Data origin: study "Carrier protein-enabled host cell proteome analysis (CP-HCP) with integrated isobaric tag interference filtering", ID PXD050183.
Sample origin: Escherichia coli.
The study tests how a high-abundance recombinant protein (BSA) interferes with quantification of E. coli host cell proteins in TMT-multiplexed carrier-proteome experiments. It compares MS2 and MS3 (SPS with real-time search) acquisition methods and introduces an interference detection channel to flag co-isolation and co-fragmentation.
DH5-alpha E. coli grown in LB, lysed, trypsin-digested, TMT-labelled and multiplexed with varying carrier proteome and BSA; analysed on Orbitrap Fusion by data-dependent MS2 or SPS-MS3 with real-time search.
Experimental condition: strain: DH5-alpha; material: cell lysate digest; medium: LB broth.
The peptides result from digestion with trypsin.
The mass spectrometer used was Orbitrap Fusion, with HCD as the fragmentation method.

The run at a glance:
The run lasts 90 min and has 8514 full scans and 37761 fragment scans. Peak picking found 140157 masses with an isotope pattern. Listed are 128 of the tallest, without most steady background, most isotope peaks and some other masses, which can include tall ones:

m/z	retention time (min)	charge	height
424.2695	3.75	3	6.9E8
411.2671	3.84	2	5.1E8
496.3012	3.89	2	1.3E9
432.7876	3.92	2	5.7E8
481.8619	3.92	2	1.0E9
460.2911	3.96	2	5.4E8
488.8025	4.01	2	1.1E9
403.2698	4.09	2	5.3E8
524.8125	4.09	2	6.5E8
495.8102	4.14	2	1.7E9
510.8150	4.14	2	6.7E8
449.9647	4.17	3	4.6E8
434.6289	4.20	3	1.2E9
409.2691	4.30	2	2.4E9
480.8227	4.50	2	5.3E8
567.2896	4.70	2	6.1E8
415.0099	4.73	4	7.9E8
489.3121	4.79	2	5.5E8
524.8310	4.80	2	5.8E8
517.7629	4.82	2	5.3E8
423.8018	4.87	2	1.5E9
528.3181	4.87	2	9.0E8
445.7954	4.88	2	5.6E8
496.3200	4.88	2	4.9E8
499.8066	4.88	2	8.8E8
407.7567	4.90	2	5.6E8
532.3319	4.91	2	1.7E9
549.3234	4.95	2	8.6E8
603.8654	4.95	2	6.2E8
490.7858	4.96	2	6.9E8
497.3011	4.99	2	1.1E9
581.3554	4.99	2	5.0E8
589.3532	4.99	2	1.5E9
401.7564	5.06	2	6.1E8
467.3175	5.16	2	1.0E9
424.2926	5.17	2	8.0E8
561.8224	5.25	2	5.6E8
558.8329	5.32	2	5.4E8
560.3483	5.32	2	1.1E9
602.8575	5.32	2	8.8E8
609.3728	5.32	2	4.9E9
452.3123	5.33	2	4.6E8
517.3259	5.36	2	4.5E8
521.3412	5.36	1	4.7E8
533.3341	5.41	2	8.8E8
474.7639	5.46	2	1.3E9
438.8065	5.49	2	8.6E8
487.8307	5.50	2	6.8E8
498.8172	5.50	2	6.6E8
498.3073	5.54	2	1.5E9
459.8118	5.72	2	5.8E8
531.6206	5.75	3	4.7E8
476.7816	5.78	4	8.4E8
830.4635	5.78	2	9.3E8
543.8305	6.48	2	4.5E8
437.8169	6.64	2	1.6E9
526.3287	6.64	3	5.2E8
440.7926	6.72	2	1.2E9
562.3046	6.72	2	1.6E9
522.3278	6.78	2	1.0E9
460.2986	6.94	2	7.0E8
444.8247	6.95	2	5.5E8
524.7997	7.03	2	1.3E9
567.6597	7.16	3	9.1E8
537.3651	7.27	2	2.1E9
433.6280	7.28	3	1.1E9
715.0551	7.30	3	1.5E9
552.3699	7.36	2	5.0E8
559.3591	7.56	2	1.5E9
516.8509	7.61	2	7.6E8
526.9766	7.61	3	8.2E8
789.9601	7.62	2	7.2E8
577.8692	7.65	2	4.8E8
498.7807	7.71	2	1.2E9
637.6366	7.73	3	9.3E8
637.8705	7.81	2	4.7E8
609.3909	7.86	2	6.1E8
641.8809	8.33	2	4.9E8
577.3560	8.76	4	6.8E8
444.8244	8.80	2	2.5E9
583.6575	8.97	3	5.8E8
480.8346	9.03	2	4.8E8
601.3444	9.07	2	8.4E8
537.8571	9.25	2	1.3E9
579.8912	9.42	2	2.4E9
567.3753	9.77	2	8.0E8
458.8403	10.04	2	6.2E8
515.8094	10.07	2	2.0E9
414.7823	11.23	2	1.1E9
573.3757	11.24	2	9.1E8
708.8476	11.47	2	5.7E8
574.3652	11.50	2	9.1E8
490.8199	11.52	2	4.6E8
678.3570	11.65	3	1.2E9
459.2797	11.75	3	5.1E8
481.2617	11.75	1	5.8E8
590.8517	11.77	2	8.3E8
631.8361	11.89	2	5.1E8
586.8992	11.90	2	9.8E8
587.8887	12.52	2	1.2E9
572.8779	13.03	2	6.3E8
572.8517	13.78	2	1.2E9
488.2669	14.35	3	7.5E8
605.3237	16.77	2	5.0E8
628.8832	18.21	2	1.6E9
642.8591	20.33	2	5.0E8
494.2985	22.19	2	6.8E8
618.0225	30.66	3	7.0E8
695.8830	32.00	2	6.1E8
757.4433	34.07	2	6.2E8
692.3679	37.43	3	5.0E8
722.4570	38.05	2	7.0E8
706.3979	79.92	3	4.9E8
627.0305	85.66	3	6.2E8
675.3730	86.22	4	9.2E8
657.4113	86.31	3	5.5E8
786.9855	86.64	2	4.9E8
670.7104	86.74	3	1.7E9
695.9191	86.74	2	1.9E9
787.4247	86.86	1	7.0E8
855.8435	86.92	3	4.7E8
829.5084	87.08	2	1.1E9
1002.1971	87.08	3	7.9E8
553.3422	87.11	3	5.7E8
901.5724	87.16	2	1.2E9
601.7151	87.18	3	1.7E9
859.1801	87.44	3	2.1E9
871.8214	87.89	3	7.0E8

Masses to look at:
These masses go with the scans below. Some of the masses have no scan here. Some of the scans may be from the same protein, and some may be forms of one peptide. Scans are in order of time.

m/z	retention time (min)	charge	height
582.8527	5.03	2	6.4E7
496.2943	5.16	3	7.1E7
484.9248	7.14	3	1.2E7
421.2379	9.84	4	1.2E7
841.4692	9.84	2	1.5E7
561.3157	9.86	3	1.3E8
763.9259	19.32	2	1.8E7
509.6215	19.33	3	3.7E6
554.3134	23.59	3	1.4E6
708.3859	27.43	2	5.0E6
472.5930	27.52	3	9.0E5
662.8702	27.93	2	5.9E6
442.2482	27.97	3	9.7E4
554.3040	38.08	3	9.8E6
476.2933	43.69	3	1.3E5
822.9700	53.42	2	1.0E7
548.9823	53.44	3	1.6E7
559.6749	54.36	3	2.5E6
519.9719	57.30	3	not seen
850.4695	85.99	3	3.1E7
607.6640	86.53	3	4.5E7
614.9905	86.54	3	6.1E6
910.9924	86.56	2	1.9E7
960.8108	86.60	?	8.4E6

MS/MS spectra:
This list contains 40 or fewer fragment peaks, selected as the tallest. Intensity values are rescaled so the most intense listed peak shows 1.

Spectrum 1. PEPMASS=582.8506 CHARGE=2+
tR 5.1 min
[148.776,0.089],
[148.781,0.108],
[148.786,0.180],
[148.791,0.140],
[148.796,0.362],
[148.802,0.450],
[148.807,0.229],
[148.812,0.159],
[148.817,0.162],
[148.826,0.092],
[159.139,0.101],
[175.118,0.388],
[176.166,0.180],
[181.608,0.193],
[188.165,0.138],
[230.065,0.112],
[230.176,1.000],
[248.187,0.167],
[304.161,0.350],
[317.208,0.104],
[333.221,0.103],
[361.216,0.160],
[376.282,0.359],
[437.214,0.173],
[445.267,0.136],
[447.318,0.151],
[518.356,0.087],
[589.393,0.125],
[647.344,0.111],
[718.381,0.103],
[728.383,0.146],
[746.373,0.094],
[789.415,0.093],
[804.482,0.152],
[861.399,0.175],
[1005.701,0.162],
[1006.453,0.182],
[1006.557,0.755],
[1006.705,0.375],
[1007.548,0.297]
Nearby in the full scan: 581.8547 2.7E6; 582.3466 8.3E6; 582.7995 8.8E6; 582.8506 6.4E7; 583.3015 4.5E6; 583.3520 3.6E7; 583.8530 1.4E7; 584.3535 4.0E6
Labelled peaks: 333.221 a1+; 361.216 b1+; 376.282 y1+; 447.318 y2+; 518.356 y3+; 589.393 y4+; 647.344 b4+; 718.381 b5+; 789.415 b6+; 804.482 y6+
Rank 1: [+229.1629]-MSQAAAK[+229.1629] [0.99]

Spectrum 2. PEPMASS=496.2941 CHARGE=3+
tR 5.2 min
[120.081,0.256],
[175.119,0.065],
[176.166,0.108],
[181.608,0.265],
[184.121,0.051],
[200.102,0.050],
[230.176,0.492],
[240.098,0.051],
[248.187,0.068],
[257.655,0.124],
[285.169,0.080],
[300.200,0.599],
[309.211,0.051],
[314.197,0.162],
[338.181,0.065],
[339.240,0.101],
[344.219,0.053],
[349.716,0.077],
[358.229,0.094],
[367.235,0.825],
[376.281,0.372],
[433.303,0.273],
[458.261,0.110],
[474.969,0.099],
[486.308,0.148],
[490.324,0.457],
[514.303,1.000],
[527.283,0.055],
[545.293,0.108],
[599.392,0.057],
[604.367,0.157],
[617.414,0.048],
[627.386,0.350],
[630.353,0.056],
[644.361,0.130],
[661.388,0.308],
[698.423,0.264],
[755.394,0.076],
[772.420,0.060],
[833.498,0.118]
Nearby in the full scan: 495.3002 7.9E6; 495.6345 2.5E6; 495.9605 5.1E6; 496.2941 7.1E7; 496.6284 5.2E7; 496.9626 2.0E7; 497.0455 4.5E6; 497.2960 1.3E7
Labelled peaks: 120.081 immonium F; 184.121 b1++; 257.655 b2++; 314.197 b3++; 339.240 a1+; 349.716 b4++; 367.235 b1+; 376.281 y1+; 433.303 y2+; 486.308 a2+; 490.324 y3+; 514.303 b2+; 599.392 a3+; 604.367 y4+; 627.386 b3+; 644.361 y5-NH3+; 661.388 y5+; 698.423 b4+; 772.420 y6-NH3+
Rank 1: [+229.1629]-HFIAQGNGGK[+229.1629] [0.99]

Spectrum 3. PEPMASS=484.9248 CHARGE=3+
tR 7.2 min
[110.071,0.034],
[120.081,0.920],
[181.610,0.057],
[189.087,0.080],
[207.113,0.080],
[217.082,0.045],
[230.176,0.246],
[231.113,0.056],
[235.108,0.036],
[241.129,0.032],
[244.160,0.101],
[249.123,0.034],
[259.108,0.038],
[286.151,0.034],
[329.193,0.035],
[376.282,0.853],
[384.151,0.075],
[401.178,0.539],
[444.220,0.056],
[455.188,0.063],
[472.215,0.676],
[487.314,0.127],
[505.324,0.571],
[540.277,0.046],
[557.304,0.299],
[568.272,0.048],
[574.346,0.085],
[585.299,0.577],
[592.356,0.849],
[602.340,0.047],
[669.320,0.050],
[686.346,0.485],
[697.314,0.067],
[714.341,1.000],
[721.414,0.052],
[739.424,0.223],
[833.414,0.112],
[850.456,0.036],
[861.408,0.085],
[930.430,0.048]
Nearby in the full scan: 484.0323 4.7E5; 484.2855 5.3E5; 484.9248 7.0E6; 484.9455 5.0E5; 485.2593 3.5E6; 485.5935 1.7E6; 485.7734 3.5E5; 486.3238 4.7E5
Labelled peaks: 120.081 immonium F; 189.087 internal SE-CO; 207.113 internal FS-CO; 217.082 internal SE; 235.108 internal FS; 244.160 y2-H2O++; 286.151 b2+; 384.151 b3-NH3+; 401.178 b3+; 444.220 a4+; 455.188 b4-NH3+; 472.215 b4+; 557.304 a5+; 568.272 b5-NH3+; 585.299 b5+; 592.356 y3+; 686.346 a6+; 697.314 b6-NH3+; 714.341 b6+; 721.414 y4-H2O+; 739.424 y4+; 833.414 a7+; 850.456 y5-H2O+; 861.408 b7+; 930.430 b8-H2O+
Rank 1: REDALEFSEK[+229.1629] [0.99]

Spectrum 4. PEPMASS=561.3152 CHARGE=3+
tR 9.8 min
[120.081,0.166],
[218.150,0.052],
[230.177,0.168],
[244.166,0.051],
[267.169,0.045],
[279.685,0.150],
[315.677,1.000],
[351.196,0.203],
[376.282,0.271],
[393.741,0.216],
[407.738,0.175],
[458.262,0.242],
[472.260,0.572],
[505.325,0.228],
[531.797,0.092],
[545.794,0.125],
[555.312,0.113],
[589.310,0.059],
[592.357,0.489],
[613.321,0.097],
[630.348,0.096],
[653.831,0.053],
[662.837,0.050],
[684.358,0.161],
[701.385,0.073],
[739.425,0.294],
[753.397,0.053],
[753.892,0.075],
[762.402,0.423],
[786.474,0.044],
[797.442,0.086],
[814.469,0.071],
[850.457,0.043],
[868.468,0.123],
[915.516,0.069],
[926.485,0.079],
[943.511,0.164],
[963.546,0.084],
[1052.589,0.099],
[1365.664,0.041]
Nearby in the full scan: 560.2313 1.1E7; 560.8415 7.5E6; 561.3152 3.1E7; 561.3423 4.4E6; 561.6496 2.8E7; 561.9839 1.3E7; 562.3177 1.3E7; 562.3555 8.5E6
Compared with scan 3, this peptide measures about 229.17 Da heavier. Recurring here: scan 3's y3+ and y4+. Moved by the same mass: that scan's b3+ to 630.348, b4+ to 701.385, b5+ to 814.469, b6+ to 943.511.
Labelled peaks: 120.081 immonium F; 315.677 b3++; 351.196 b4++; 376.282 y1+; 407.738 b5++; 472.260 b6++; 505.325 y2+; 545.794 b7++; 555.312 precursor-H2O+++; 589.310 b8++; 592.357 y3+; 613.321 b3-NH3+; 630.348 b3+; 653.831 b9++; 684.358 b4-NH3+; 701.385 b4+; 739.425 y4+; 786.474 a5+; 797.442 b5-NH3+; 814.469 b5+; 850.457 y5-H2O+; 868.468 y5+; 915.516 a6+; 926.485 b6-NH3+; 943.511 b6+; 963.546 y6-H2O+; 1052.589 y7+
Rank 1: [+229.1629]-REDALEFSEK[+229.1629] [0.99]

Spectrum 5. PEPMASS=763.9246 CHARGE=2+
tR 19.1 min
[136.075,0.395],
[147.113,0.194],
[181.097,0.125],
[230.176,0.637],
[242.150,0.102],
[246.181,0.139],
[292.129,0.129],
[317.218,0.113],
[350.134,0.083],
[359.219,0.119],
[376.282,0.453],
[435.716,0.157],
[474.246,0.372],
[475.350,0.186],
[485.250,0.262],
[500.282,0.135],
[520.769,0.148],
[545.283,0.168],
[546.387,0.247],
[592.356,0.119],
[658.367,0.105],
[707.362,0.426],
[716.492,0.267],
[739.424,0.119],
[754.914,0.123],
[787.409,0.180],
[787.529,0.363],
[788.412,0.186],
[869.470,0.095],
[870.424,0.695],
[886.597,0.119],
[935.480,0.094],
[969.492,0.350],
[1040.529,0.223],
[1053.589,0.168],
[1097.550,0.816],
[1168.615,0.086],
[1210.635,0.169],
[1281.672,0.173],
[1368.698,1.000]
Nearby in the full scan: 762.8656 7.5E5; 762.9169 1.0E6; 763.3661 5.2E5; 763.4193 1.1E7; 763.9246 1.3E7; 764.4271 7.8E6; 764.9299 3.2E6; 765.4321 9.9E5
Labelled peaks: 359.219 b1+; 376.282 y1+; 474.246 b2+; 545.283 b3+; 592.356 y3+; 658.367 b4+; 739.424 y4+; 754.914 precursor-NH3++; 787.409 b5+; 788.412 b5+ 13C
Rank 1: [+229.1629]-EDALEFSEK[+229.1629] picked at isotope +1 [0.90]

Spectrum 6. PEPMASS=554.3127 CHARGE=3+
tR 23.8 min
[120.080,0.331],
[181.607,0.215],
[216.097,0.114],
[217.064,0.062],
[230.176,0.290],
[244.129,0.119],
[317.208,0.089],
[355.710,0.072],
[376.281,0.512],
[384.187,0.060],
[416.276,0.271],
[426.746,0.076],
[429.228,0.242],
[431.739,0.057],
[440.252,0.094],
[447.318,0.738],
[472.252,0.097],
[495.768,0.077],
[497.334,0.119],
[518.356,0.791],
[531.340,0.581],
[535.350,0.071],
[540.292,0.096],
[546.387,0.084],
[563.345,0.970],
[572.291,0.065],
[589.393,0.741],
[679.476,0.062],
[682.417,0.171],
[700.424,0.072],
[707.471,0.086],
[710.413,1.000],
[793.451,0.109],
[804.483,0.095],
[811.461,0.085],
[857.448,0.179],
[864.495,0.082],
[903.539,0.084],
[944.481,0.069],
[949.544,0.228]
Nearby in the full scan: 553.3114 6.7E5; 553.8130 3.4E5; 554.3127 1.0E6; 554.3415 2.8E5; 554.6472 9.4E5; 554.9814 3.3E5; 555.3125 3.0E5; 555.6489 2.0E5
Compared with scan 1, the neutral mass is about 496.23 Da heavier. Shared peaks include that scan's y1+, y2+, y3+, y4+ and y6+. Moved by the same mass: scan 1's b1+ to 857.448 (b5+ here).
Labelled peaks: 120.080 immonium F; 317.208 b1+; 376.281 y1+; 416.276 b2+; 447.318 y2+; 518.356 y3+; 535.350 a3+; 563.345 b3+; 589.393 y4+; 682.417 a4+; 700.424 y5-NH3+; 710.413 b4+; 793.451 b5-CH4SO+; 804.483 y6+; 857.448 b5+; 944.481 b6+
Rank 1: [+229.1629]-SVFFM[+15.9949]SQAAAK[+229.1629] [0.99]

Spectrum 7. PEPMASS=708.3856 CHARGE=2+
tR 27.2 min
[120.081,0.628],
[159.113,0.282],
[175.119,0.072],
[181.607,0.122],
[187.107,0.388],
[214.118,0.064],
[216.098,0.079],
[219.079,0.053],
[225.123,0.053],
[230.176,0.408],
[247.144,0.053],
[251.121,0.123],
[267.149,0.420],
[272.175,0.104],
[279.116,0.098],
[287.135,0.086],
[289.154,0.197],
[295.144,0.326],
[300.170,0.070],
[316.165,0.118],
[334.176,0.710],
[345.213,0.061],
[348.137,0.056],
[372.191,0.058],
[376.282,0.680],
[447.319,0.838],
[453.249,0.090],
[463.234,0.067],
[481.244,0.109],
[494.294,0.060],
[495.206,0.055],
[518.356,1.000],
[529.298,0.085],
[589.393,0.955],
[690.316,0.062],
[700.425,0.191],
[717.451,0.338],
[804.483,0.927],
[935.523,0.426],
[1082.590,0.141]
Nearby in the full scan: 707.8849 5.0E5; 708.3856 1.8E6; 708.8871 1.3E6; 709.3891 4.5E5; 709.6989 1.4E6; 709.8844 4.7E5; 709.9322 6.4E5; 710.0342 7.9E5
Against scan 6, the neutral mass is about 245.16 Da lighter. Recurring here: that scan's y1+, y2+, y3+, y4+ and y6+.
Labelled peaks: 120.081 immonium F; 159.113 a2+; 187.107 b2+; 214.118 internal AAA; 216.098 internal SQ; 219.079 internal MS; 247.144 internal VF; 251.121 internal FM-CO; 267.149 internal FF-CO; 279.116 internal FM; 287.135 internal SQA; 295.144 internal FF; 316.165 b3-H2O+; 334.176 b3+; 376.282 y1+; 447.319 y2+; 453.249 a4+; 463.234 b4-H2O+; 481.244 b4+; 518.356 y3+; 589.393 y4+; 700.425 y5-NH3+; 717.451 y5+; 804.483 y6+; 935.523 y7+; 1082.590 y8+
Rank 1: SVFFMSQAAAK[+229.1629] [0.99]

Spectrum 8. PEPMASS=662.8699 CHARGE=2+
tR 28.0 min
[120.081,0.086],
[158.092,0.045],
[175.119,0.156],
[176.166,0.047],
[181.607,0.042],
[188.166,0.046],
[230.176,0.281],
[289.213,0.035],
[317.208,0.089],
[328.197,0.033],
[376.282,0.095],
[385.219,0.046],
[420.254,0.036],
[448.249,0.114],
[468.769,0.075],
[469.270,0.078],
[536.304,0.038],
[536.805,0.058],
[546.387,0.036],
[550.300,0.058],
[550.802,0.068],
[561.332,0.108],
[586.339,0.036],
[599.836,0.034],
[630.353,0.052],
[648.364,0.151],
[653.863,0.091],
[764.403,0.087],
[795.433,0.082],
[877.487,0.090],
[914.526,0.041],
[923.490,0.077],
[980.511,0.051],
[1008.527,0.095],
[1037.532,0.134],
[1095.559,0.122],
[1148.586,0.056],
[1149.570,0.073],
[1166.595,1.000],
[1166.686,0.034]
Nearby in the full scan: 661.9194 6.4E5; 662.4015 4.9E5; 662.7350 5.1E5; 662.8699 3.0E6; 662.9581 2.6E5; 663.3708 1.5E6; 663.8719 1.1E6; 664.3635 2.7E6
Labelled peaks: 120.081 immonium F; 158.092 y1-NH3+; 175.119 y1+; 317.208 b1+; 328.197 y3-NH3+; 385.219 y4-NH3+; 420.254 a2+; 448.249 b2+; 561.332 b3+; 630.353 b4-H2O+; 648.364 b4+; 653.863 precursor-H2O++; 764.403 y7+; 795.433 b5+; 877.487 y8+; 923.490 b6+; 980.511 b7+; 1008.527 y9+; 1037.532 b8+
Rank 1: [+229.1629]-SMLSFQGGIR [0.99]

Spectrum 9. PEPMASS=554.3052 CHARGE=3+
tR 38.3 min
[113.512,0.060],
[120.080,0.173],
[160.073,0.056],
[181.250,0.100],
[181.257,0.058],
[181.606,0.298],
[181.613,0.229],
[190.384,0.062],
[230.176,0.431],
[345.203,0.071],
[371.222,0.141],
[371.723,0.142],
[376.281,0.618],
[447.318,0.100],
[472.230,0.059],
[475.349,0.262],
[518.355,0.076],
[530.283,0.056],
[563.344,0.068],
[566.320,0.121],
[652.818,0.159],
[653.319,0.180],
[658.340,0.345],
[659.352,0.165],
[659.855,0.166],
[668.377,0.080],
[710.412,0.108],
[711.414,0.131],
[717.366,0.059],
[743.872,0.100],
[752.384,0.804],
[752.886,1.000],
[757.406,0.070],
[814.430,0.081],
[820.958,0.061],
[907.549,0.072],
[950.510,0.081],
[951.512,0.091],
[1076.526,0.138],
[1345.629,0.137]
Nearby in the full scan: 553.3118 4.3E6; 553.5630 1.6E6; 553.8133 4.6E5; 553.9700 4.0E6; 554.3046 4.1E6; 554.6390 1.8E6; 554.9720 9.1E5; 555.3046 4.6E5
Same precursor as scan 6, but 14 min later. The peaks in common include that scan's b3+, b4+, y1+, y2+ and y3+.
Labelled peaks: 120.080 immonium F; 376.281 y1+; 447.318 y2+; 518.355 y3+; 563.344 b3+; 710.412 b4+; 951.512 y7+
Rank 1: [+229.1629]-SVFFM[+15.9949]SQAAAK[+229.1629] [0.90]

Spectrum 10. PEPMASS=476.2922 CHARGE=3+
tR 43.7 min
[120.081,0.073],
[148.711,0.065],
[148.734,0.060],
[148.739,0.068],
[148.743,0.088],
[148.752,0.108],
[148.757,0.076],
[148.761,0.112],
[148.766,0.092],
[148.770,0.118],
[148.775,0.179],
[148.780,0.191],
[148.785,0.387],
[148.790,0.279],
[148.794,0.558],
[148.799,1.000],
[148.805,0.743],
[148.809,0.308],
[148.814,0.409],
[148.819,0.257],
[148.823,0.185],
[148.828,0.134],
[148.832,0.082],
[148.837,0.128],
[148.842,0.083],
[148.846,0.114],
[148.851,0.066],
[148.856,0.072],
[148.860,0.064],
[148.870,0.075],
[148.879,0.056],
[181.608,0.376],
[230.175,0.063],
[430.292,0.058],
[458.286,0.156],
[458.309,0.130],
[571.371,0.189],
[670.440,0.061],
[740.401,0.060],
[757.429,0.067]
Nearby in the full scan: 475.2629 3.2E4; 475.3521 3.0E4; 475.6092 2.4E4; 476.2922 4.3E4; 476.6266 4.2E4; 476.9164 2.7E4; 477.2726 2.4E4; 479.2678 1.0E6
Labelled peaks: 430.292 a2+; 458.286 b2+; 458.309 y4+; 571.371 b3+; 670.440 b4+
Rank 1: [+229.1629]-DILVNNAGLIR [0.60]

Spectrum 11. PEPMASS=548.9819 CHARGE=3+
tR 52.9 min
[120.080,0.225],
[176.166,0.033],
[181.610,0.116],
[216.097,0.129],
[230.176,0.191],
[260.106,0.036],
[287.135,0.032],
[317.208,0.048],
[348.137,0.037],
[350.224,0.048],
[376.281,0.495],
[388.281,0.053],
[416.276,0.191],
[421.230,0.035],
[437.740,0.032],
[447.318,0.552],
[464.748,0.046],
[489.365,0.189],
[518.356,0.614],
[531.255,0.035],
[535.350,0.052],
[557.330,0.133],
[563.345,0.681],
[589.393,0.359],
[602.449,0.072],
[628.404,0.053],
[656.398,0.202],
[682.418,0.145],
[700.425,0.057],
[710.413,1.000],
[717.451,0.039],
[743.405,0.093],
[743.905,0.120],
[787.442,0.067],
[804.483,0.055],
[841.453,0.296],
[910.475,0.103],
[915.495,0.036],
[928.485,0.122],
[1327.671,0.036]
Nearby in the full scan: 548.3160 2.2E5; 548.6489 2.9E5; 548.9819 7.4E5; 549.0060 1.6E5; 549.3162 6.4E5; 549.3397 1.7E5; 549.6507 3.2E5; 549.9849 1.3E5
Against scan 7, the neutral mass is about 229.17 Da heavier. The peaks in common include scan 7's y1+, y2+, y3+, y4+, y5+ and y6+. Moved by the same mass: that scan's b2+ to 416.276, b3+ to 563.345, b4+ to 710.413.
Labelled peaks: 120.080 immonium F; 317.208 b1+; 376.281 y1+; 388.281 a2+; 416.276 b2+; 447.318 y2+; 518.356 y3+; 535.350 a3+; 563.345 b3+; 589.393 y4+; 682.418 a4+; 700.425 y5-NH3+; 710.413 b4+; 717.451 y5+; 804.483 y6+; 841.453 b5+; 910.475 b6-H2O+; 928.485 b6+
Rank 1: [+229.1629]-SVFFMSQAAAK[+229.1629] [0.99]

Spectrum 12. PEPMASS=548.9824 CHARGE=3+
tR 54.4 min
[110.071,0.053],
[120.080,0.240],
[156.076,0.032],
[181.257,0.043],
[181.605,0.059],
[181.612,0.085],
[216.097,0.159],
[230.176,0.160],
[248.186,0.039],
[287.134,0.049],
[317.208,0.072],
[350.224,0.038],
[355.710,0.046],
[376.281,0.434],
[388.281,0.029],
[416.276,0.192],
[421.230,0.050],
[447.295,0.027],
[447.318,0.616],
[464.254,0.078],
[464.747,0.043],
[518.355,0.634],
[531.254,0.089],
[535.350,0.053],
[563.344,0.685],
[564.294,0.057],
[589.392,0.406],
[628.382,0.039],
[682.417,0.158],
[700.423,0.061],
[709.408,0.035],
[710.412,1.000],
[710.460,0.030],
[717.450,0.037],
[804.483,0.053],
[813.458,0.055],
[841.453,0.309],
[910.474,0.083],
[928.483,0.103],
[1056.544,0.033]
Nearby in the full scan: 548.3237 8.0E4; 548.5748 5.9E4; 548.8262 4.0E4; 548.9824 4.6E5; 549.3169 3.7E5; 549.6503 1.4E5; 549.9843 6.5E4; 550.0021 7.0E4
The same precursor as scan 11, but 2 min later. Shared peaks include scan 11's b5+, b6+, y1+, y2+, y3+, y4+, y5+ and y6+.
Labelled peaks: 120.080 immonium F; 317.208 b1+; 376.281 y1+; 388.281 a2+; 416.276 b2+; 447.318 y2+; 518.355 y3+; 535.350 a3+; 563.344 b3+; 589.392 y4+; 682.417 a4+; 700.423 y5-NH3+; 710.412 b4+; 717.450 y5+; 804.483 y6+; 813.458 a5+; 841.453 b5+; 910.474 b6-H2O+; 928.483 b6+; 1056.544 b7+
Rank 1: [+229.1629]-SVFFMSQAAAK[+229.1629] [0.99]

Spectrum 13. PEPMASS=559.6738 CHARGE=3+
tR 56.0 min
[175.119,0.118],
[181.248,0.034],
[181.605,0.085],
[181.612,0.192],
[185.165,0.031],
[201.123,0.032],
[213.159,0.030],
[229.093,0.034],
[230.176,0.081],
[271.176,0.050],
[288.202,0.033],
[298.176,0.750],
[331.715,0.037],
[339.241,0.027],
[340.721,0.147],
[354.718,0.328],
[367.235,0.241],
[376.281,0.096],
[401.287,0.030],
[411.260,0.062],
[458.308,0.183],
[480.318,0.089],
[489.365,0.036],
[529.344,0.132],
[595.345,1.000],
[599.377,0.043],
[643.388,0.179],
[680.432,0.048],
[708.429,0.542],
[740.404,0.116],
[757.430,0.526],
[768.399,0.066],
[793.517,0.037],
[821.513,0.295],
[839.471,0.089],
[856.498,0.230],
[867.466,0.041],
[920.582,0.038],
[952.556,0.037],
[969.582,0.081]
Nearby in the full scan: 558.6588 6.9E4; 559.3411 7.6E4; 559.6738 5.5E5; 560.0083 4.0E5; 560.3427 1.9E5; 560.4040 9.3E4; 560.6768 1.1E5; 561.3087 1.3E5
Labelled peaks: 175.119 y1+; 185.165 internal LV-CO; 213.159 internal LV; 229.093 internal NN; 271.176 y2-NH3+; 288.202 y2+; 298.176 b3++; 339.241 a1+; 354.718 b4++; 367.235 b1+; 401.287 y3+; 411.260 b5++; 458.308 y4+; 480.318 b2+; 529.344 y5+; 595.345 b3+; 643.388 y6+; 680.432 a4+; 708.429 b4+; 740.404 y7-NH3+; 757.430 y7+; 793.517 a5+; 821.513 b5+; 839.471 y8-NH3+; 856.498 y8+; 920.582 b6+; 952.556 y9-NH3+; 969.582 y9+
Rank 1: [+229.1629]-HIDILVNNAGLIR [0.99]

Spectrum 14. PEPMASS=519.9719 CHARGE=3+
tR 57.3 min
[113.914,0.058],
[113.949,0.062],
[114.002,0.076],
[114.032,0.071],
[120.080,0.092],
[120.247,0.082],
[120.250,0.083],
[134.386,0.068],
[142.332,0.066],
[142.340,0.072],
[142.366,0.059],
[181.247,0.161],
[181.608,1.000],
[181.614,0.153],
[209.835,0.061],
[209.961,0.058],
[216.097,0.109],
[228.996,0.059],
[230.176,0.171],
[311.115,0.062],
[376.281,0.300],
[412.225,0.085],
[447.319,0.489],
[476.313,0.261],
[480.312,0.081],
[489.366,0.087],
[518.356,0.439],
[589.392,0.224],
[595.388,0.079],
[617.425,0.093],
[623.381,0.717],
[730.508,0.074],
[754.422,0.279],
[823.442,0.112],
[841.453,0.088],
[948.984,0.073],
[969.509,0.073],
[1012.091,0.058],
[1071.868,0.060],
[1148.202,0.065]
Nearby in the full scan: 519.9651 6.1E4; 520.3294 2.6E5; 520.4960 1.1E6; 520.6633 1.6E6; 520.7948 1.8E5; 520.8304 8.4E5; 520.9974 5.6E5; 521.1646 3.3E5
Relative to scan 11, the neutral mass is about 87.03 Da lighter. Recurring here: that scan's y1+, y2+, y3+ and y4+. Shifted by that mass: that scan's b3+ to 476.313 (b2+ here), b4+ to 623.381 (b3+ here), b5+ to 754.422 (b4+ here), b6+ to 841.453 (b5+ here).
Labelled peaks: 120.080 immonium F; 376.281 y1+; 447.319 y2+; 476.313 b2+; 518.356 y3+; 589.392 y4+; 595.388 a3+; 623.381 b3+; 754.422 b4+; 823.442 b5-H2O+; 841.453 b5+; 969.509 b6+
Rank 1: [+229.1629]-VFFMSQAAAK[+229.1629] [0.99]

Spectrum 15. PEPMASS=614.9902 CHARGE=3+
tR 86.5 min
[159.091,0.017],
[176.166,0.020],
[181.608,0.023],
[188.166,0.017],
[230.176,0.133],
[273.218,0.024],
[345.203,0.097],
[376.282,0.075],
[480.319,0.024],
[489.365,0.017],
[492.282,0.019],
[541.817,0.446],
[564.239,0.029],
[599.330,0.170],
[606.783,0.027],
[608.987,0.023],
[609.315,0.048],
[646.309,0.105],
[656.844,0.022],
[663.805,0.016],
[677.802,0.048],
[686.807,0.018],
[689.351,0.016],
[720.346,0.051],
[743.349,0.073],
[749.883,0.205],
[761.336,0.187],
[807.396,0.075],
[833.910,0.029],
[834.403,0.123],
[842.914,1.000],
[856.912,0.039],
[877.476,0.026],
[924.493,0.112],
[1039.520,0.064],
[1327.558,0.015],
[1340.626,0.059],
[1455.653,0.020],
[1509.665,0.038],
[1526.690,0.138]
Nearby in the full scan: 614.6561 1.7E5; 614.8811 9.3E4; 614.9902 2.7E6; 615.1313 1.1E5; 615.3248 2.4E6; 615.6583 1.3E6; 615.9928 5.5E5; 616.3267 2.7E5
Labelled peaks: no ion series assigned
Rank 1: none found

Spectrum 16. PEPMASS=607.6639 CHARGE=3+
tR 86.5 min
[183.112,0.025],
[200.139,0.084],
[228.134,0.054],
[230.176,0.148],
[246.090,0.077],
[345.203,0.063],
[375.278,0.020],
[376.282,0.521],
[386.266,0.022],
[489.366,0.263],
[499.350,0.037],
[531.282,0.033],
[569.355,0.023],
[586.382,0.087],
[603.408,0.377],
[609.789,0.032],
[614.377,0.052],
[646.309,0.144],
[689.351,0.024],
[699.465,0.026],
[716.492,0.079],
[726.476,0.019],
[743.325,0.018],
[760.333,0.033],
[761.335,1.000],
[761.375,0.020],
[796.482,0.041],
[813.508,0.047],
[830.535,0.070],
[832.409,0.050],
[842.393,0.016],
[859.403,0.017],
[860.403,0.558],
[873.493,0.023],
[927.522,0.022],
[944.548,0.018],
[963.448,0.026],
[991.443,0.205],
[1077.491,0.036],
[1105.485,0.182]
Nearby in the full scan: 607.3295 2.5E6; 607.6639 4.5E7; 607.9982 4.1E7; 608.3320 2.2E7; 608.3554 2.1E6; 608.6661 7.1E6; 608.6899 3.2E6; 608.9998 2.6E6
Labelled peaks: 200.139 internal NL-CO; 228.134 internal NL; 246.090 internal MN; 345.203 b1+; 376.282 y1+; 489.366 y2+; 531.282 b2+; 586.382 y3-NH3+; 603.408 y3+; 646.309 b3+; 699.465 y4-NH3+; 716.492 y4+; 743.325 b4-H2O+; 761.335 b4+; 813.508 y5-NH3+; 830.535 y5+; 832.409 a5+; 842.393 b5-H2O+; 860.403 b5+; 944.548 y6-NH3+; 963.448 a6+; 991.443 b6+; 1077.491 a7+; 1105.485 b7+
Rank 1: [+229.1629]-DWDDVMNLNIK[+229.1629] [0.99]

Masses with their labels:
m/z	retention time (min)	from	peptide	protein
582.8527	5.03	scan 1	[+229.1629]-MSQAAAK[+229.1629]	kduD
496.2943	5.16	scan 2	[+229.1629]-HFIAQGNGGK[+229.1629]	kduD
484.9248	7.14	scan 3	REDALEFSEK[+229.1629]	kduD
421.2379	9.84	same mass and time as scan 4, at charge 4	[+229.1629]-REDALEFSEK[+229.1629]	kduD
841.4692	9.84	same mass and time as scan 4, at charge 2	[+229.1629]-REDALEFSEK[+229.1629]	kduD
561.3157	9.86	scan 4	[+229.1629]-REDALEFSEK[+229.1629]	kduD
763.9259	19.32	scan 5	[+229.1629]-EDALEFSEK[+229.1629] picked at isotope +1	kduD
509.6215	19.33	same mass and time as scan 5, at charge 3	[+229.1629]-EDALEFSEK[+229.1629] picked at isotope +1	kduD
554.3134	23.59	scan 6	[+229.1629]-SVFFM[+15.9949]SQAAAK[+229.1629]	kduD
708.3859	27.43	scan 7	SVFFMSQAAAK[+229.1629]	kduD
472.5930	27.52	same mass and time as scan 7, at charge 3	SVFFMSQAAAK[+229.1629]	kduD
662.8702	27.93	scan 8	[+229.1629]-SMLSFQGGIR	kduD
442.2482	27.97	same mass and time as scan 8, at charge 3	[+229.1629]-SMLSFQGGIR	kduD
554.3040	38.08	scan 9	[+229.1629]-SVFFM[+15.9949]SQAAAK[+229.1629]	kduD
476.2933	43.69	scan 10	[+229.1629]-DILVNNAGLIR (uncertain)	kduD, if the peptide is right
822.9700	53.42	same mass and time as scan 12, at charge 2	[+229.1629]-SVFFMSQAAAK[+229.1629]	kduD
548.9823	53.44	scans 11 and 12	[+229.1629]-SVFFMSQAAAK[+229.1629]	kduD
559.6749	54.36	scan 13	[+229.1629]-HIDILVNNAGLIR	kduD
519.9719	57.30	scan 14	[+229.1629]-VFFMSQAAAK[+229.1629]	kduD
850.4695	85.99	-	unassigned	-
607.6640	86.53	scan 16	[+229.1629]-DWDDVMNLNIK[+229.1629]	kduD
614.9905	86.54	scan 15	unassigned	-
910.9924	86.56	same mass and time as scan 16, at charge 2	[+229.1629]-DWDDVMNLNIK[+229.1629]	kduD
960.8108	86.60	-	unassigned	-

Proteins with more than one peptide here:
- Scans 1, 2, 3, 4, 5, 6, 7, 8, 9, 11, 12, 13, 14 and 16: 9 peptides of 2-dehydro-3-deoxy-D-gluconate 5-dehydrogenase (kduD, P37769). These scans cover residues 85-139 and 145-154 of its 253 residues. Scan 10 may belong here too.